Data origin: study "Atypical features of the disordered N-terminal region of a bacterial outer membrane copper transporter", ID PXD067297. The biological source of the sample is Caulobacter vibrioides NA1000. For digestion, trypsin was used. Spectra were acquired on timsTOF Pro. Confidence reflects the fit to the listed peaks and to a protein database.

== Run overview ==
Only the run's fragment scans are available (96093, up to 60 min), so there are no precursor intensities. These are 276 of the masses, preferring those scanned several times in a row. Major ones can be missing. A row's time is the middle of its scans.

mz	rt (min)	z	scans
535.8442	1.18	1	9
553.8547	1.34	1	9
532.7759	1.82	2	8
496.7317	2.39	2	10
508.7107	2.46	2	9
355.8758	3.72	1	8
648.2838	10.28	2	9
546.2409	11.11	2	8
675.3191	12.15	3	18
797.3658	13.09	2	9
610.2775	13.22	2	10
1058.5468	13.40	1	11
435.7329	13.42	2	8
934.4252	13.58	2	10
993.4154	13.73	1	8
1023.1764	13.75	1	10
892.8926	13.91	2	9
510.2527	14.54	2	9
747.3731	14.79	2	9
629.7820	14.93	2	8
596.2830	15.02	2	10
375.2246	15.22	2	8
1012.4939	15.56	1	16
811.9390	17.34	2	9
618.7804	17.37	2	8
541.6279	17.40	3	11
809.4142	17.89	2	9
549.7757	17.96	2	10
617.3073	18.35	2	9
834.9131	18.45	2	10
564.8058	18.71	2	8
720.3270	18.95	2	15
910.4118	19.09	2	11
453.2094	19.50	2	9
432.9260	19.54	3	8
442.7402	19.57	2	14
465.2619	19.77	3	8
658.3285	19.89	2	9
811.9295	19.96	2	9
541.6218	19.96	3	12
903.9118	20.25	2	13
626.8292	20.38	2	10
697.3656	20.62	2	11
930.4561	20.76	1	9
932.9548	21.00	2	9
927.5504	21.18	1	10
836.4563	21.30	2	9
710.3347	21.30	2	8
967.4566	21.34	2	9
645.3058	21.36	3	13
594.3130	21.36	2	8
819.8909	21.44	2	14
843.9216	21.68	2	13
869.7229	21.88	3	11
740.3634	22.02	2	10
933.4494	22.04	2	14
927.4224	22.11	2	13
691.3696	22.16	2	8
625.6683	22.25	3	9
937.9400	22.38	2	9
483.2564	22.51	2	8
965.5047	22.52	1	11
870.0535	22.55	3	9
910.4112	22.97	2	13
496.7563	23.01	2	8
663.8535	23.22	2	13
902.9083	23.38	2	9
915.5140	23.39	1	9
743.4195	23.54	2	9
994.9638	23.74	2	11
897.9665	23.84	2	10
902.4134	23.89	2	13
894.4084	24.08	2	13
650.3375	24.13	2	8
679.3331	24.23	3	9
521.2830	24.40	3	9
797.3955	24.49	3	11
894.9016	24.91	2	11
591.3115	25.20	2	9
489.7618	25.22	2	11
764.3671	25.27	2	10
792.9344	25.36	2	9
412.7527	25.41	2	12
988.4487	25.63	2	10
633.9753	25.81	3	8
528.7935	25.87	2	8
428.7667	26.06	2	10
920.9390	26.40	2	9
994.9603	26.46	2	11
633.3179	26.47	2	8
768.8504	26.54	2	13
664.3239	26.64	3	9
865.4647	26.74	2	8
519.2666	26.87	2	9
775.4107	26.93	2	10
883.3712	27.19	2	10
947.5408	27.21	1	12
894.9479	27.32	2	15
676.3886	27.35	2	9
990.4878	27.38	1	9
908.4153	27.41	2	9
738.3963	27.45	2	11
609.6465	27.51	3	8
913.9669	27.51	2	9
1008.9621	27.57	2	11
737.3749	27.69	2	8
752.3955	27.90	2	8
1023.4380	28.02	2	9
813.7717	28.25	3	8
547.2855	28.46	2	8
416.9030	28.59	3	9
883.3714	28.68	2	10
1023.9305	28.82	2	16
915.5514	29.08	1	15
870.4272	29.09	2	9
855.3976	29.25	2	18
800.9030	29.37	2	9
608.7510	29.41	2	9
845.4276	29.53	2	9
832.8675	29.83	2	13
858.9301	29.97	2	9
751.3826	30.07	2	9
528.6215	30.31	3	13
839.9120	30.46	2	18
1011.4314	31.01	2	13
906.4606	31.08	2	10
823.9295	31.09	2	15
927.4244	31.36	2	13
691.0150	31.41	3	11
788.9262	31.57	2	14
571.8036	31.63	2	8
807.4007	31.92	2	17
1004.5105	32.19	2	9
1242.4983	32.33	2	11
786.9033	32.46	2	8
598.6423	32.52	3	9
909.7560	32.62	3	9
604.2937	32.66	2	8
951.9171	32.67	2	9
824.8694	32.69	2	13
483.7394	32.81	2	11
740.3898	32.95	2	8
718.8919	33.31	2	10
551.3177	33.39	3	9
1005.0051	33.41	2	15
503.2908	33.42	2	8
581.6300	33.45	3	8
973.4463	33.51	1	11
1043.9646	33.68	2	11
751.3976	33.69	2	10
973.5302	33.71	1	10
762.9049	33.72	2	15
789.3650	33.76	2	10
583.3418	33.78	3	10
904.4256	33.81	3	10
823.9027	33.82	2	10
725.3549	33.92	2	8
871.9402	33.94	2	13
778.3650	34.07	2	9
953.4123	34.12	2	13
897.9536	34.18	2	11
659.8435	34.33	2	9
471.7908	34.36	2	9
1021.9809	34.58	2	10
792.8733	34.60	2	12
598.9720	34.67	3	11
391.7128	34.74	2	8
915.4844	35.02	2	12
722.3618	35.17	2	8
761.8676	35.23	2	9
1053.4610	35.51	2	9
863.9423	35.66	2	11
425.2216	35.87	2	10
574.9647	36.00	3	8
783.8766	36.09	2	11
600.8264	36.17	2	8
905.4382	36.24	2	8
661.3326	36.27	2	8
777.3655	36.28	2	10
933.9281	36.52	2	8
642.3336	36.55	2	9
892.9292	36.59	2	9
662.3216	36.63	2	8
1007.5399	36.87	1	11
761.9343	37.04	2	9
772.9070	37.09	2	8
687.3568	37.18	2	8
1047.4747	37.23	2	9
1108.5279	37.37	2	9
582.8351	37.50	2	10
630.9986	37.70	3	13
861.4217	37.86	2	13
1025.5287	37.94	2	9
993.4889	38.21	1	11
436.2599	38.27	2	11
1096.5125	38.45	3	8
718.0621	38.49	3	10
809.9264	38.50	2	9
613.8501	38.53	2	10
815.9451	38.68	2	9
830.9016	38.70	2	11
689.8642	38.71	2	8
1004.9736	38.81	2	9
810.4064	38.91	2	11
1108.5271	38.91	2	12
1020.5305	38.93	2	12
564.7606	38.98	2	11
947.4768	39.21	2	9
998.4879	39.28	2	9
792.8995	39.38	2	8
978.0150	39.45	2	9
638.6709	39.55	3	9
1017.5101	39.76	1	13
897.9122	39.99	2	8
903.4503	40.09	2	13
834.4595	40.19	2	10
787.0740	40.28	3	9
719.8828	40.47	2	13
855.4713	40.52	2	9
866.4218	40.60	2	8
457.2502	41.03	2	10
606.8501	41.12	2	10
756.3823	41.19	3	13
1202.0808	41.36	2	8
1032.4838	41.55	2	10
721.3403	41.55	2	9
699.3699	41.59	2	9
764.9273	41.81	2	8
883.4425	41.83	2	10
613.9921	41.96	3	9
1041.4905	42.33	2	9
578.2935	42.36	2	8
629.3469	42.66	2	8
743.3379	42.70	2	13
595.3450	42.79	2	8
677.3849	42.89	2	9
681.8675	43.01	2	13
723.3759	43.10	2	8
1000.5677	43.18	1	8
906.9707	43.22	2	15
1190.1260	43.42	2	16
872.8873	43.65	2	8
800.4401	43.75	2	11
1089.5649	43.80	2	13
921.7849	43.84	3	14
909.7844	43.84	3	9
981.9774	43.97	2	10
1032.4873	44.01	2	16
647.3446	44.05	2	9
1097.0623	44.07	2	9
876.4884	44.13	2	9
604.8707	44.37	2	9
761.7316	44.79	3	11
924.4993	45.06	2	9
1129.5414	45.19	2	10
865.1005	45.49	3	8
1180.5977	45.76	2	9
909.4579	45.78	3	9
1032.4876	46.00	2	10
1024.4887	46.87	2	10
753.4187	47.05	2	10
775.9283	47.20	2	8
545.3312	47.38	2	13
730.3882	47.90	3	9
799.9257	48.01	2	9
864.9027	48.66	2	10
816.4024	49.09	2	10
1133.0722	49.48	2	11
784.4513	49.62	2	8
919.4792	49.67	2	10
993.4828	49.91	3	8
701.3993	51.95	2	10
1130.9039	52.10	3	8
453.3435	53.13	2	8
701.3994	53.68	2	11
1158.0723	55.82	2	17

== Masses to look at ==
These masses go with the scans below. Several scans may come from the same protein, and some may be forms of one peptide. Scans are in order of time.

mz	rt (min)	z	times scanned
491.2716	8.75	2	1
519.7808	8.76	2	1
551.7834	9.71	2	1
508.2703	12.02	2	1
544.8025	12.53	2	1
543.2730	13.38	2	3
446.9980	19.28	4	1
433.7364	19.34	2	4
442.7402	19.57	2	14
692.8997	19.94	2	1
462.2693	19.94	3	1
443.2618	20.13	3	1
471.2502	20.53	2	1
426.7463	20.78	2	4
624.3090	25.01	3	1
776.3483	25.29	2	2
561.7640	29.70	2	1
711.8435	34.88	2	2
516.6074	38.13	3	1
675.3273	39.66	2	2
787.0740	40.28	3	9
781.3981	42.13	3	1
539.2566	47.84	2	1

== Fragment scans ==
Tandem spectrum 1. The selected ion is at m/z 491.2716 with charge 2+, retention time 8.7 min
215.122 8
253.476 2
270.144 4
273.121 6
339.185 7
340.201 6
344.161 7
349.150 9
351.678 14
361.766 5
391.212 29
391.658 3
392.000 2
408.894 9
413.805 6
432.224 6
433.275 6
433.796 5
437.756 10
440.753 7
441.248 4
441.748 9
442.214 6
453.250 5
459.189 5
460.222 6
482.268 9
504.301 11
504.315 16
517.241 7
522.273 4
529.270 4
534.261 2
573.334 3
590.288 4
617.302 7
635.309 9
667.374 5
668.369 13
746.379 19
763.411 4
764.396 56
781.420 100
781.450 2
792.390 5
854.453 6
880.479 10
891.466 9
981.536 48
Fragment matches: 433.275 (y_4+); 504.315 (y_5+); 667.374 (y_6+); 781.420 (y_7+); 391.212 (y_7++); 880.479 (y_8+); 440.753 (y_8++); 339.185 (b_6++); 763.411 (y_7-H2O+); 764.396 (y_7-NH3+); 460.222 (b_4-H2O+); 482.268 (p-H2O++); 981.536 (p+); 349.150 (internal NYA)
Peptide call: TVNYAKGTK (99%)

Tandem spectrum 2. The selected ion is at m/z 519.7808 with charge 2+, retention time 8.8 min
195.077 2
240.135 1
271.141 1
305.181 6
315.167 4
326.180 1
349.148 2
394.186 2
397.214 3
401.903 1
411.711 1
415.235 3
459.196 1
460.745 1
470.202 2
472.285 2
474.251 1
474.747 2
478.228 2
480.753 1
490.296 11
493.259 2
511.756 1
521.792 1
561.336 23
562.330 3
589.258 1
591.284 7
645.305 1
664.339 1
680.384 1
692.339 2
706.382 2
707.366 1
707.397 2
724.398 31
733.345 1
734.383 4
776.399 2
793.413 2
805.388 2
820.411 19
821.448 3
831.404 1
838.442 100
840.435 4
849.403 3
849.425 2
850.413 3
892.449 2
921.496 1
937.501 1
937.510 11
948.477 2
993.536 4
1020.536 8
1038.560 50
Compared with scan 1, the neutral mass is about 57.02 Da heavier. Moved by the same mass: scan 1's y_4+ to 490.296, y_5+ to 561.336, y_6+ to 724.398, y_7+ to 838.442, y_8+ to 937.510.
Fragment matches: 305.181 (y_3+); 490.296 (y_4+); 561.336 (y_5+); 724.398 (y_6+); 838.442 (y_7+); 937.510 (y_8+); 315.167 (b_3+); 478.228 (b_4+); 734.383 (b_6+); 892.449 (b_8+); 472.285 (y_4-H2O+); 706.382 (y_6-H2O+); 707.366 (y_6-NH3+); 460.745 (y_8-NH3++); 1038.560 (p+); 349.148 (internal NYA)
Peptide call: TVNYAK(cam)GTK (75%)

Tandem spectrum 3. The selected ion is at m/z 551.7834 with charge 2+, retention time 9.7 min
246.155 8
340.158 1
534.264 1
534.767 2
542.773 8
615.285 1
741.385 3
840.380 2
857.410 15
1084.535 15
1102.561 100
Fragment matches: 246.155 (y_2+); 857.410 (b_8+); 615.285 (y_5-NH3+); 340.158 (b_4-H2O+); 840.380 (b_8-NH3+); 542.773 (p-H2O++); 1102.561 (p+)
Peptide call: QGATIRDDAR (60%)

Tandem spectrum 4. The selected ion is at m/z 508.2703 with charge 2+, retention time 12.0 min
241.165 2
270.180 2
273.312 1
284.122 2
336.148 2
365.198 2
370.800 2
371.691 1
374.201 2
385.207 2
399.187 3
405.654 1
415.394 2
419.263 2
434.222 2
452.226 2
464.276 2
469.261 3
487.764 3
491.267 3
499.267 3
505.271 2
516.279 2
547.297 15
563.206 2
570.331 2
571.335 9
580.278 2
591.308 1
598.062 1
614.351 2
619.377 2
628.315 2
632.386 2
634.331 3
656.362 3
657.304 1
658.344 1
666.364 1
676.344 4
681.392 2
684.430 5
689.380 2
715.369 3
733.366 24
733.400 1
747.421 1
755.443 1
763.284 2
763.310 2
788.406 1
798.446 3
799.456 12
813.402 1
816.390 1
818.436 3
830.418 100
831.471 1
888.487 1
Fragment matches: 434.222 (y_3+); 547.297 (y_4+); 676.344 (y_5+); 733.366 (y_6+); 830.418 (y_7+); 681.392 (b_7+); 499.267 (p-H2O++); 284.122 (internal PGE)
Peptide call: GKPGEIVC(cam)R (99%)

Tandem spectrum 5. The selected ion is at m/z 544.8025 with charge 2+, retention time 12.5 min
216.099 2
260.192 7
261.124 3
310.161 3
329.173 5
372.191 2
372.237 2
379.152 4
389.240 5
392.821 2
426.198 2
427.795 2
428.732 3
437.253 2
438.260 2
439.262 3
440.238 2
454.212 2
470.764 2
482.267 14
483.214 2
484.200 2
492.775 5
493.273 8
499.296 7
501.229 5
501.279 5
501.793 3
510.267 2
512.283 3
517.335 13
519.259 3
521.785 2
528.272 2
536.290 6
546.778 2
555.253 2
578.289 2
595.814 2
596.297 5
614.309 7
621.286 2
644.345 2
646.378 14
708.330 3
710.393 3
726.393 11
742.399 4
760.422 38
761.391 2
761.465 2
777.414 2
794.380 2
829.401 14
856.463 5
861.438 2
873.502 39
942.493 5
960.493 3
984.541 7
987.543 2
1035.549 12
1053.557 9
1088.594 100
Fragment matches: 260.192 (y_2+); 389.240 (y_3+); 517.335 (y_4+); 646.378 (y_5+); 760.422 (y_6+); 873.502 (y_7+); 437.253 (y_7++); 501.279 (y_8++); 216.099 (b_2+); 829.401 (b_7+); 942.493 (b_8+); 742.399 (y_6-H2O+); 856.463 (y_7-NH3+); 984.541 (y_8-NH3+); 492.775 (y_8-NH3++); 426.198 (b_4-NH3+); 536.290 (p-NH3++); 1088.594 (p+); 501.229 (internal NEKE)
Peptide call: SQLNEKELK (99%)

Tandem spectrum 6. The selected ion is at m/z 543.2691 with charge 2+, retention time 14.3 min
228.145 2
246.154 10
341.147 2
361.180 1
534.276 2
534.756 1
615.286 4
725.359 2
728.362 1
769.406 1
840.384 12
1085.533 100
Fragment matches: 246.154 (y_2+); 361.180 (y_3+); 341.147 (b_4+); 725.359 (b_7+); 840.384 (b_8+); 228.145 (y_2-H2O+); 615.286 (y_5-NH3+); 728.362 (y_6-NH3+); 534.276 (p-H2O++); 534.756 (p-NH3++); 1085.533 (p+)
Peptide call: (pyro)-QGATIRDDAR (90%)

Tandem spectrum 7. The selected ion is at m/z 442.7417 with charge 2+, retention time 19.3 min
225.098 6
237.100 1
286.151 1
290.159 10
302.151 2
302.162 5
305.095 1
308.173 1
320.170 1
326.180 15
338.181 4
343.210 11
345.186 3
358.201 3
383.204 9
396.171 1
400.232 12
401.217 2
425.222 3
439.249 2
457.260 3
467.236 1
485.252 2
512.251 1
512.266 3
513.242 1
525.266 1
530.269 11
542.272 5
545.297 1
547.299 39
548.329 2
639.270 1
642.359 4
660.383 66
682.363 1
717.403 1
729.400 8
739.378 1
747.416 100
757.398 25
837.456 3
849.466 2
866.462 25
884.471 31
Fragment matches: 343.210 (y_3+); 400.232 (y_4+); 547.299 (y_5+); 660.383 (y_6+); 747.416 (y_7+); 225.098 (b_2+); 338.181 (b_3+); 485.252 (b_4+); 542.272 (b_5+); 320.170 (b_6++); 326.180 (y_3-NH3+); 383.204 (y_4-NH3+); 530.269 (y_5-NH3+); 729.400 (y_7-H2O+); 467.236 (b_4-H2O+); 884.471 (p+); 302.151 (internal FGP)
Peptide call: HSLFGPAR (99%)

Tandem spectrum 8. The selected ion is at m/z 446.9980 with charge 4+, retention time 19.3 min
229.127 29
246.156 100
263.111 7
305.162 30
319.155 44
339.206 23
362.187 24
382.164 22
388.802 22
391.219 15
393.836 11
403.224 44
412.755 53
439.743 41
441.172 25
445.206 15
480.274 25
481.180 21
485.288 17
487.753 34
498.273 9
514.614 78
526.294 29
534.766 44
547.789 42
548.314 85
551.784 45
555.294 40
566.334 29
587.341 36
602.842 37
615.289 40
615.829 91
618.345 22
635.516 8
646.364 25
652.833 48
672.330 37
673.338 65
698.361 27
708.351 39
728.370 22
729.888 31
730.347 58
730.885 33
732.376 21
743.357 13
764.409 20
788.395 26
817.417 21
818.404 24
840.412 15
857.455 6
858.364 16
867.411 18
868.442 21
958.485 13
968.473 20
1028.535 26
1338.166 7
Fragment matches: 246.156 (y_2+); 487.753 (y_9++); 551.784 (y_10++); 615.829 (y_11++); 673.338 (y_12++); 729.888 (y_13++); 229.127 (y_2-NH3+); 615.289 (y_5-NH3+); 728.370 (y_6-NH3+)
Peptide call: VQVLDKQGATIRDDAR (90%)

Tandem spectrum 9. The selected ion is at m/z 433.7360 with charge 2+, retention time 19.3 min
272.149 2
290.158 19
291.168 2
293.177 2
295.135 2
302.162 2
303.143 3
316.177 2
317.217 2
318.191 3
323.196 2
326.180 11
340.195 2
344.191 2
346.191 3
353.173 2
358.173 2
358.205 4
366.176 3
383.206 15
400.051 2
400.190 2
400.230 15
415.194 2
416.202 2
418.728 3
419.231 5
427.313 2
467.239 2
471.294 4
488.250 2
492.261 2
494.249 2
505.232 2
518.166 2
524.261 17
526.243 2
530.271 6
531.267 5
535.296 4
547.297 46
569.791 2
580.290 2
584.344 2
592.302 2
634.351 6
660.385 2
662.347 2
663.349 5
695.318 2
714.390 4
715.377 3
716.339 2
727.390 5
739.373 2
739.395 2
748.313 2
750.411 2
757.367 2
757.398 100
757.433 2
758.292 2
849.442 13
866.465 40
Against scan 7, the neutral mass is about 18.01 Da lighter. The peaks in common include scan 7's y_4+, y_5+ and y_6+. Moved by the same mass: scan 7's b_4+ to 467.239, b_5+ to 524.261.
Fragment matches: 400.230 (y_4+); 547.297 (y_5+); 660.385 (y_6+); 467.239 (b_4+); 524.261 (b_5+); 326.180 (y_3-NH3+); 383.206 (y_4-NH3+); 530.271 (y_5-NH3+); 302.162 (b_3-H2O+); 866.465 (p+)
Peptide call: HS(-h2o)LFGPAR (90%)

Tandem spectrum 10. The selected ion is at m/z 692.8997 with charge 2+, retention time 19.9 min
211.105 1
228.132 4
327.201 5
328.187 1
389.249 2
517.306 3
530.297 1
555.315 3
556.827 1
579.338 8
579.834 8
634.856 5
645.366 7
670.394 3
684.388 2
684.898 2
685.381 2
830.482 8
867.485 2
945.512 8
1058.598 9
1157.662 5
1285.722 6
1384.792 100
Fragment matches: 389.249 (y_3+); 517.306 (y_5+); 645.366 (y_6+); 830.482 (y_7+); 945.512 (y_8+); 1058.598 (y_9+); 1157.662 (y_10+); 579.338 (y_10++); 1285.722 (y_11+); 228.132 (b_2+); 327.201 (b_3+); 555.315 (b_5+); 634.856 (y_11-NH3++); 211.105 (b_2-NH3+); 684.388 (p-NH3++); 1384.792 (p+); 328.187 (internal VLD); 579.834 (y_10++ 13C)
Peptide call: VQVLDK(cam)QGATIR (90%)

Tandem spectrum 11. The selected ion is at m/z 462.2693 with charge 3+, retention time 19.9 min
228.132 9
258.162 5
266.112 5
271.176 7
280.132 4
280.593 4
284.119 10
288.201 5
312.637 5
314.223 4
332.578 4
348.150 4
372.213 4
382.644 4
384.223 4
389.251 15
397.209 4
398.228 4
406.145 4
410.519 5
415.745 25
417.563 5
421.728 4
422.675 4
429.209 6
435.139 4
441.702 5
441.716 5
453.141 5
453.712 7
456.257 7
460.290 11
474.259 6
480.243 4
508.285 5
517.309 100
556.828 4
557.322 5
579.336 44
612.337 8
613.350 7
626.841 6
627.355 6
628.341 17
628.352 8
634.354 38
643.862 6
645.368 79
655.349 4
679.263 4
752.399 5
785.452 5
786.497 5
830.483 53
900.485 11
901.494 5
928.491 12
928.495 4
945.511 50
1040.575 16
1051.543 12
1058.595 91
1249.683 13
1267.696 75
The same neutral mass as scan 10, at another charge and at about the same time. Shared peaks include that scan's b_2+, y_3+, y_5+, y_6+, y_7+, y_8+, y_9+ and y_10++.
Fragment matches: 288.201 (y_2+); 389.251 (y_3+); 460.290 (y_4+); 517.309 (y_5+); 645.368 (y_6+); 830.483 (y_7+); 415.745 (y_7++); 945.511 (y_8+); 1058.595 (y_9+); 579.336 (y_10++); 228.132 (b_2+); 271.176 (y_2-NH3+); 627.355 (y_6-H2O+); 628.341 (y_6-NH3+); 928.491 (y_8-NH3+); 1040.575 (y_9-H2O+); 634.354 (y_11-H2O++); 429.209 (internal DK(cam)Q)
Peptide call: VQVLDK(cam)QGATIR (90%)

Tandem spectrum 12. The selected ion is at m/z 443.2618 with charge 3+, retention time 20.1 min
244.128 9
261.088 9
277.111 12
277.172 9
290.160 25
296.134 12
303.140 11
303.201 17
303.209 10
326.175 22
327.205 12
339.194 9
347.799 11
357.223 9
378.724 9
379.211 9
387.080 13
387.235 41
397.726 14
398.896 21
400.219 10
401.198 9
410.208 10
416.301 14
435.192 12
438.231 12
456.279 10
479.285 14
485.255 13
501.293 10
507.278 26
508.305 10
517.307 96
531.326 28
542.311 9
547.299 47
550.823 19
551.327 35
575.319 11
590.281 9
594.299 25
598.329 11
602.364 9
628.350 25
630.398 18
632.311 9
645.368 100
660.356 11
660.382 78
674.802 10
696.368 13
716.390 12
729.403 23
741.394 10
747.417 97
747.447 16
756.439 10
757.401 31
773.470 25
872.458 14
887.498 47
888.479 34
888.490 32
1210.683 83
Against scan 10, this peptide measures about 57.02 Da lighter. Recurring here: scan 10's b_3+, y_5+ and y_6+. Shifted by that mass, divided by the ion's charge: that scan's y_7+ to 773.470, y_8+ to 888.490, y_10++ to 550.823.
Fragment matches: 517.307 (y_5+); 645.368 (y_6+); 773.470 (y_7+); 387.235 (y_7++); 888.490 (y_8+); 501.293 (y_9++); 550.823 (y_10++); 327.205 (b_3+); 628.350 (y_6-NH3+); 756.439 (y_7-NH3+); 378.724 (y_7-NH3++); 542.311 (y_10-NH3++); 1210.683 (y_11-H2O+); 397.726 (b_7-NH3++); 456.279 (internal VLDK)
Peptide call: VQVLDKQGATIR (99%)

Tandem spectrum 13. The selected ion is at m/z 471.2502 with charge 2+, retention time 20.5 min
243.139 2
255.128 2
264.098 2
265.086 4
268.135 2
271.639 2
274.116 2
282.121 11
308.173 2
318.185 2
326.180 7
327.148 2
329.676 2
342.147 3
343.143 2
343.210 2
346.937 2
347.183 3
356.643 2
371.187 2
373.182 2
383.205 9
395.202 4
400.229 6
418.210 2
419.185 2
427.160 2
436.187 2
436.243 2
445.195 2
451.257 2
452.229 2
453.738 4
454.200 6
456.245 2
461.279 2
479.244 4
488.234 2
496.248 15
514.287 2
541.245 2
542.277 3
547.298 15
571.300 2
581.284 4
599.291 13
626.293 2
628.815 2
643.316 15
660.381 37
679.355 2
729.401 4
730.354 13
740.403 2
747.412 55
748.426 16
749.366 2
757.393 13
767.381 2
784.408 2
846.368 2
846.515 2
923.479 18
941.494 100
Compared with scan 7, the neutral mass is about 57.02 Da heavier. The peaks in common include that scan's y_3+, y_4+, y_5+, y_6+ and y_7+. Moved by the same mass: scan 7's b_2+ to 282.121, b_3+ to 395.202, b_4+ to 542.277, b_5+ to 599.291.
Fragment matches: 343.210 (y_3+); 400.229 (y_4+); 547.298 (y_5+); 660.381 (y_6+); 747.412 (y_7+); 282.121 (b_2+); 395.202 (b_3+); 542.277 (b_4+); 271.639 (b_4++); 599.291 (b_5+); 767.381 (b_7+); 326.180 (y_3-NH3+); 383.205 (y_4-NH3+); 729.401 (y_7-H2O+); 581.284 (b_5-H2O+); 749.366 (b_7-H2O+); 571.300 (a_5+); 941.494 (p+)
Peptide call: H(cam)SLFGPAR (85%); alternatively (cam)-HSLFGPAR (5%)

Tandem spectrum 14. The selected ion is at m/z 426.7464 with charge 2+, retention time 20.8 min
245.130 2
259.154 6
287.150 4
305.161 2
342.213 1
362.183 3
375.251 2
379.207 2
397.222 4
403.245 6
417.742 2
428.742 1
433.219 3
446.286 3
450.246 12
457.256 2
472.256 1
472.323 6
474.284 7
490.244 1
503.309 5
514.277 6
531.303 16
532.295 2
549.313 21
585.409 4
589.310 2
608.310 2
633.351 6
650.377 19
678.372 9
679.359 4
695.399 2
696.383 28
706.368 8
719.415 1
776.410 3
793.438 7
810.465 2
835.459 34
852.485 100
Fragment matches: 379.207 (y_3+); 450.246 (y_4+); 549.313 (y_5+); 696.383 (y_6+); 403.245 (b_3+); 474.284 (b_4+); 531.303 (b_5+); 678.372 (b_6+); 305.161 (y_2-NH3+); 362.183 (y_3-NH3+); 433.219 (y_4-NH3+); 679.359 (y_6-NH3+); 287.150 (b_2-NH3+); 457.256 (b_4-NH3+); 514.277 (b_5-NH3+); 375.251 (a_3+); 446.286 (a_4+); 503.309 (a_5+); 650.377 (a_6+); 417.742 (p-H2O++); 852.485 (p+)
Peptide call: RFVAGFR (99%)

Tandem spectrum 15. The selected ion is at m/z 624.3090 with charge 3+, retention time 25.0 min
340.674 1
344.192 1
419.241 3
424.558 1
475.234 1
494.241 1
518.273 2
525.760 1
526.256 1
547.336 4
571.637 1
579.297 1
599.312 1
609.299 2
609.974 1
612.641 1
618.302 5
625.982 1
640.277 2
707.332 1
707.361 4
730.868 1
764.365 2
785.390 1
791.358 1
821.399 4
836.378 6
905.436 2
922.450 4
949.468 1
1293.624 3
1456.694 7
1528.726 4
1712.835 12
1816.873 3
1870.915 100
Fragment matches: 419.241 (y_3+); 547.336 (y_4+); 707.361 (y_5+); 821.399 (y_6+); 922.450 (y_7+); 518.273 (y_8++); 1293.624 (y_10+); 1456.694 (y_11+); 764.365 (y_12++); 1712.835 (y_13+); 344.192 (b_3+); 707.332 (b_6+); 836.378 (b_7+); 949.468 (b_8+); 475.234 (b_8++); 525.760 (b_9++); 905.436 (y_7-NH3+); 618.302 (p-H2O+++); 1870.915 (p+)
Peptide call: GTK(cam)AYEEITNC(cam)KPFR (80%); alternatively (cam)-GTKAYEEITNC(cam)KPFR (5%)

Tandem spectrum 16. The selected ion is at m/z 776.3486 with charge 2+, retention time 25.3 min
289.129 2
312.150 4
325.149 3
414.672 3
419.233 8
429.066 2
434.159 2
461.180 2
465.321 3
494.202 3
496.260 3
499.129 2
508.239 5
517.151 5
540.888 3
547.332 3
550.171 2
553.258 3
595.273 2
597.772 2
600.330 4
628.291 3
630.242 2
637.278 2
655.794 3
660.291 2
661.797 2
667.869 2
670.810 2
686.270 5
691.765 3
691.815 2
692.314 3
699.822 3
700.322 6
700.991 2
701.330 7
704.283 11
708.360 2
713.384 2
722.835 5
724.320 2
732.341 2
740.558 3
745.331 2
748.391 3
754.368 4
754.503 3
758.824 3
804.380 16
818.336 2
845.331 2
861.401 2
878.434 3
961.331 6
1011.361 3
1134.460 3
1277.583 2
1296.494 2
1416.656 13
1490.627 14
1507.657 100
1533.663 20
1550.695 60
Fragment matches: 419.233 (y_3+); 547.332 (y_4+); 517.151 (b_4+); 630.242 (b_5+); 845.331 (b_7+); 804.380 (y_6-NH3+)
Peptide call: AYEEITNC(cam)KPFR, carrying an aluminium ion in place of three protons (+23.958 Da) at an undetermined site (40%)

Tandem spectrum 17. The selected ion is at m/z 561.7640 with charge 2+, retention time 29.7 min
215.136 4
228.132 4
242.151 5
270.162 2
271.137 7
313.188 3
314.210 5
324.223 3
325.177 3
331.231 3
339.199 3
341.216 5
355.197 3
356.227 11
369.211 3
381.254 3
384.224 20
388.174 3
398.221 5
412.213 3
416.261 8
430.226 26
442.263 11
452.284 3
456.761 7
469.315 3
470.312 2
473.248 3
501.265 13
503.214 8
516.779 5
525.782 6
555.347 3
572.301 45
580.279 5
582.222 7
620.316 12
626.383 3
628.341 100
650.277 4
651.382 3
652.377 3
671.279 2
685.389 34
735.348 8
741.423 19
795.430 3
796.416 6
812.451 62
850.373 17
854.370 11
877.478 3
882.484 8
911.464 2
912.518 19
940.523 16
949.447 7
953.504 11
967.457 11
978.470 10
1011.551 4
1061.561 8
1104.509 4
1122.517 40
Fragment matches: 473.248 (y_4+); 620.316 (y_5+); 735.348 (y_6+); 850.373 (y_7+); 978.470 (y_8+); 503.214 (b_5+); 650.277 (b_6+); 854.370 (b_8+); 967.457 (b_9+); 398.221 (y_3-H2O+); 949.447 (b_9-H2O+); 1122.517 (p+)
Peptide call: GSKDDFGFIH (90%)

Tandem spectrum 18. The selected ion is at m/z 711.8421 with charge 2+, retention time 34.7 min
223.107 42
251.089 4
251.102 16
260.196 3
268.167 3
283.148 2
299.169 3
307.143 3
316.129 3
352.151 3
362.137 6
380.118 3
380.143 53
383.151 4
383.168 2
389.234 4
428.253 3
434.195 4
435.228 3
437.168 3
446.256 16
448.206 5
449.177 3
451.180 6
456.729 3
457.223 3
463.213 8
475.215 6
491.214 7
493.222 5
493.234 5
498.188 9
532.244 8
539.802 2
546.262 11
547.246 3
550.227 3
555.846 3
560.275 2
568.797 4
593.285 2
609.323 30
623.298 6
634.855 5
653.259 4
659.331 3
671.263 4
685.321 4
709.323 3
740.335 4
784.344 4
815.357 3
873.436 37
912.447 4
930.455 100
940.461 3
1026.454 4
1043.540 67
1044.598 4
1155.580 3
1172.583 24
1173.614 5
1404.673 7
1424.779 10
Fragment matches: 260.196 (y_2+); 389.234 (y_3+); 446.256 (y_4+); 609.323 (y_5+); 873.436 (y_7+); 930.455 (y_8+); 1043.540 (y_9+); 1172.583 (y_10+); 251.102 (b_2+); 380.143 (b_3+); 493.234 (b_4+); 428.253 (y_4-H2O+); 912.447 (y_8-H2O+); 456.729 (y_8-H2O++); 457.223 (y_8-NH3++); 362.137 (b_3-H2O+); 475.215 (b_4-H2O+); 532.244 (b_5-H2O+); 223.107 (a_2+); 352.151 (a_3+); 451.180 (internal TYGE)
Peptide call: SYELGYTYGELK (99%)

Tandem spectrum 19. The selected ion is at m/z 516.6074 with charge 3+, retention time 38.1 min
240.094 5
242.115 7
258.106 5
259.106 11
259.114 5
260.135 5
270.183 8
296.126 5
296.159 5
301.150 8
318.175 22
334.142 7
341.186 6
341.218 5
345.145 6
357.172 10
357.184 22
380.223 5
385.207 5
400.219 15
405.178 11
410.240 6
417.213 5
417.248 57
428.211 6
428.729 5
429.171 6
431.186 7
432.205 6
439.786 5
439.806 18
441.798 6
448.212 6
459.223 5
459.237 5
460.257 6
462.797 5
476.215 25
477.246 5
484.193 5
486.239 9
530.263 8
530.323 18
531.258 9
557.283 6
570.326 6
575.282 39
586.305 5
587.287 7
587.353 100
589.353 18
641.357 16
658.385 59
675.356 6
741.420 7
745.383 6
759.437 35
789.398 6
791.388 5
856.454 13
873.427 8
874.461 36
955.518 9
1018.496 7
Fragment matches: 318.175 (y_3+); 417.248 (y_4+); 530.323 (y_5+); 587.353 (y_6+); 658.385 (y_7+); 759.437 (y_8+); 380.223 (y_8++); 874.461 (y_9+); 405.178 (b_4+); 476.215 (b_5+); 575.282 (b_6+); 1018.496 (b_11+); 301.150 (y_3-NH3+); 400.219 (y_4-NH3+); 570.326 (y_6-NH3+); 641.357 (y_7-NH3+); 741.420 (y_8-H2O+); 856.454 (y_9-H2O+); 428.729 (y_9-H2O++); 955.518 (y_10-H2O+); 270.183 (internal AVV); 341.218 (internal AGIV); 385.207 (internal DAVV)
Peptide call: FAADAVVDTAGIVNGK (99%)

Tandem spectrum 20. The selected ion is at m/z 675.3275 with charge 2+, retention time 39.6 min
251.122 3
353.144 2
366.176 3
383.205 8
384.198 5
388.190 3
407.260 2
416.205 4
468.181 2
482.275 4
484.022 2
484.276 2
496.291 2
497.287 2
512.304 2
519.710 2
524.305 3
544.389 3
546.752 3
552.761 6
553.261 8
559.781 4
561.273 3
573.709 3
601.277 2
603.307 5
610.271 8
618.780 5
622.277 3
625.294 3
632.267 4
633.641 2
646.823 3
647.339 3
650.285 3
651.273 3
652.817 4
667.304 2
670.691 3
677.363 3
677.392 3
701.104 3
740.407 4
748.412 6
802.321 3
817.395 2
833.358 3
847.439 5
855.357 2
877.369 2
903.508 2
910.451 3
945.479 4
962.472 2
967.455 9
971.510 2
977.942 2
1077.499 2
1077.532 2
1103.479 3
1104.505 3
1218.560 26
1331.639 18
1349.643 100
Relative to scan 17, this peptide measures about 227.13 Da heavier. Shared peaks include that scan's b_6+ and b_9+. Moved by the same mass: that scan's y_5+ to 847.439 (y_7+ here), y_6+ to 962.472 (y_8+ here), y_7+ to 1077.499 (y_9+ here).
Fragment matches: 383.205 (y_3+); 496.291 (y_4+); 847.439 (y_7+); 962.472 (y_8+); 1077.499 (y_9+); 603.307 (y_10++); 646.823 (y_11++); 388.190 (b_4+); 650.285 (b_6+); 967.455 (b_9+); 1104.505 (b_10+); 552.761 (b_10++); 1218.560 (b_11+); 366.176 (y_3-NH3+); 632.267 (b_6-H2O+); 601.277 (b_11-NH3++)
Peptide call: GSKDDFGFIHNL (99%)

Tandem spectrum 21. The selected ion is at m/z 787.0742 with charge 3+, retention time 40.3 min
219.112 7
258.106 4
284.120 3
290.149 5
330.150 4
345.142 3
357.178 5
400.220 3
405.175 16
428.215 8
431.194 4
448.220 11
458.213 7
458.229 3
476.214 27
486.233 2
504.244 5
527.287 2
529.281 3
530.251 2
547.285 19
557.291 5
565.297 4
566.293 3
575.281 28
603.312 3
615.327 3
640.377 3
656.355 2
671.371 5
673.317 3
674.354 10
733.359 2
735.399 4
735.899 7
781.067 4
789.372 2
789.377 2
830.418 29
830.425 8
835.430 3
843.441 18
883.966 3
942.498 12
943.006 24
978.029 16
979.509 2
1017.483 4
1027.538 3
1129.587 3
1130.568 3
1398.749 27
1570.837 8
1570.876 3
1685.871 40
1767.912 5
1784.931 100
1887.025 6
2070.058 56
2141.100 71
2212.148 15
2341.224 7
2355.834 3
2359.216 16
Against scan 19, this peptide measures about 811.40 Da heavier. Recurring here: scan 19's b_4+, b_5+ and b_6+. Moved by the same mass: that scan's y_3+ to 1129.587 (y_10+ here), y_6+ to 1398.749 (y_13+ here), y_8+ to 1570.837 (y_15+ here), y_9+ to 1685.871 (y_16+ here).
Fragment matches: 733.359 (y_6+); 830.418 (y_7+); 1129.587 (y_10+); 565.297 (y_10++); 671.371 (y_12++); 1398.749 (y_13+); 735.399 (y_14++); 1570.837 (y_15+); 1685.871 (y_16+); 843.441 (y_16++); 1784.931 (y_17+); 942.498 (y_18++); 978.029 (y_19++); 2070.058 (y_20+); 2141.100 (y_21+); 2212.148 (y_22+); 219.112 (b_2+); 290.149 (b_3+); 405.175 (b_4+); 476.214 (b_5+); 575.281 (b_6+); 674.354 (b_7+); 789.377 (b_8+); 1767.912 (y_17-NH3+); 883.966 (y_17-H2O++); 448.220 (a_5+); 547.285 (a_6+); 781.067 (p-H2O+++); 2359.216 (p+); 258.106 (internal AAD); 345.142 (internal DTAG); 357.178 (internal ADAV); 943.006 (y_18++ 13C)
Peptide call: FAADAVVDTAGIVNGKPGEIVC(cam)R (99%)

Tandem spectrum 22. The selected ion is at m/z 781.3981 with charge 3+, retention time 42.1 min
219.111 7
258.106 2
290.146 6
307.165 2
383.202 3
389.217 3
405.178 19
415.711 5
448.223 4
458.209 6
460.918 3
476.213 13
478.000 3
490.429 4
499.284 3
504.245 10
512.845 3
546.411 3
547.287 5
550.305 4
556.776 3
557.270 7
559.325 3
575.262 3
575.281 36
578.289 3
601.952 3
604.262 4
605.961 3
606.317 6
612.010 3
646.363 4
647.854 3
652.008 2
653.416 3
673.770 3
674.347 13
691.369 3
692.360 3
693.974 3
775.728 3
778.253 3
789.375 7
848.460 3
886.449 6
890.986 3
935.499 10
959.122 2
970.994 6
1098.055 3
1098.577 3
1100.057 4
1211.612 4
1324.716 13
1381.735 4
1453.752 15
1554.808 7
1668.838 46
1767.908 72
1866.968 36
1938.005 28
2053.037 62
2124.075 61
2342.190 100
Compared with scan 21, this peptide measures about 17.03 Da lighter. The peaks in common include that scan's b_2+, b_3+, b_4+, b_5+, b_6+, b_7+ and b_8+. Moved by the same mass, divided by the ion's charge: that scan's y_10++ to 556.776, y_13+ to 1381.735, y_16+ to 1668.838, y_17+ to 1767.908, y_20+ to 2053.037.
Fragment matches: 415.711 (y_7++); 556.776 (y_10++); 1211.612 (y_11+); 606.317 (y_11++); 1324.716 (y_12+); 1381.735 (y_13+); 691.369 (y_13++); 1668.838 (y_16+); 1767.908 (y_17+); 1866.968 (y_18+); 1938.005 (y_19+); 2053.037 (y_20+); 2124.075 (y_21+); 1098.055 (y_22++); 219.111 (b_2+); 290.146 (b_3+); 405.178 (b_4+); 476.213 (b_5+); 575.281 (b_6+); 674.347 (b_7+); 789.375 (b_8+); 458.209 (b_5-H2O+); 557.270 (b_6-H2O+); 547.287 (a_6+); 775.728 (p-NH3+++); 2342.190 (p+); 258.106 (internal AAD)
Peptide call: FAADAVVDTAGIVN(-nh3)GKPGEIVC(cam)R (70%)

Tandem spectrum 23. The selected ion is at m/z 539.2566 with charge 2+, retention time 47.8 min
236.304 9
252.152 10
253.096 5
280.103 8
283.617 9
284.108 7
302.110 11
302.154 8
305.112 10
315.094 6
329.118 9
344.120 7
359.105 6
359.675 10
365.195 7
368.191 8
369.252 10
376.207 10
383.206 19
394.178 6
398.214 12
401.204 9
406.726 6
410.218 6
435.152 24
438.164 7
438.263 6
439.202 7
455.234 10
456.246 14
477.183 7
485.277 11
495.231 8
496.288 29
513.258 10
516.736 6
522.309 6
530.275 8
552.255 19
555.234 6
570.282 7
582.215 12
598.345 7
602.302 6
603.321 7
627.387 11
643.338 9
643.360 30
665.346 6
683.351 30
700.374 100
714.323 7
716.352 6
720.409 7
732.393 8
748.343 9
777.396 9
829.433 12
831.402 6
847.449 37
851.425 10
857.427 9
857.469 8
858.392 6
Compared with scan 20, this peptide measures about 272.14 Da lighter. The peaks in common include scan 20's y_3+, y_4+ and y_7+.
Fragment matches: 383.206 (y_3+); 496.288 (y_4+); 643.360 (y_5+); 700.374 (y_6+); 847.449 (y_7+); 435.152 (b_4+); 582.215 (b_5+); 365.195 (y_3-H2O+); 683.351 (y_6-NH3+)
Peptide call: DDFGFIHNL (99%)

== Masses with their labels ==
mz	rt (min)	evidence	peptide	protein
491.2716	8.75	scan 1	TVNYAKGTK	chvT
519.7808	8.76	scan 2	TVNYAK(cam)GTK (uncertain)	chvT, if the peptide is right
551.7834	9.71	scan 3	QGATIRDDAR (uncertain)	chvT, if the peptide is right
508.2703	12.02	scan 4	GKPGEIVC(cam)R	chvT
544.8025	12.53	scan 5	SQLNEKELK	chvT
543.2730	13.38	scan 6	(pyro)-QGATIRDDAR	chvT
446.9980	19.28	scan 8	VQVLDKQGATIRDDAR	chvT
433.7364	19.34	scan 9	HS(-h2o)LFGPAR	chvT
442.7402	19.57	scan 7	HSLFGPAR	chvT
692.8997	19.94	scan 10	VQVLDK(cam)QGATIR	chvT
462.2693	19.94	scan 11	VQVLDK(cam)QGATIR	chvT
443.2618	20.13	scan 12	VQVLDKQGATIR	chvT
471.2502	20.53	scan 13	H(cam)SLFGPAR (site uncertain)	chvT
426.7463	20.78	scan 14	RFVAGFR	chvT
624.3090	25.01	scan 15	GTK(cam)AYEEITNC(cam)KPFR (site uncertain)	chvT
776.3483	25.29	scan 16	AYEEITNC(cam)KPFR with an aluminium ion in place of three protons (+23.958 Da); the site is not settled (only a guess)	chvT, if the peptide is right
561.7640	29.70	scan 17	GSKDDFGFIH	chvT
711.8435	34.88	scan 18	SYELGYTYGELK	chvT
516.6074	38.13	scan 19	FAADAVVDTAGIVNGK	chvT
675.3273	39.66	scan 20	GSKDDFGFIHNL	chvT
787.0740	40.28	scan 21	FAADAVVDTAGIVNGKPGEIVC(cam)R	chvT
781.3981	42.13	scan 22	FAADAVVDTAGIVN(-nh3)GKPGEIVC(cam)R (uncertain)	chvT, if the peptide is right
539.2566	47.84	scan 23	DDFGFIHNL	chvT

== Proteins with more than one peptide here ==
- Scans 1, 4, 5, 6, 7, 8, 9, 10, 11, 12, 13, 14, 15, 17, 18, 19, 20, 21 and 23: 15 peptides of TonB-dependent outer membrane receptor ChvT (chvT, A0A0H3CCA6). These scans cover residues 476-523, 538-576 and 583-603 of its 1093 residues. Scans 2, 3, 16 and 22 may belong here too.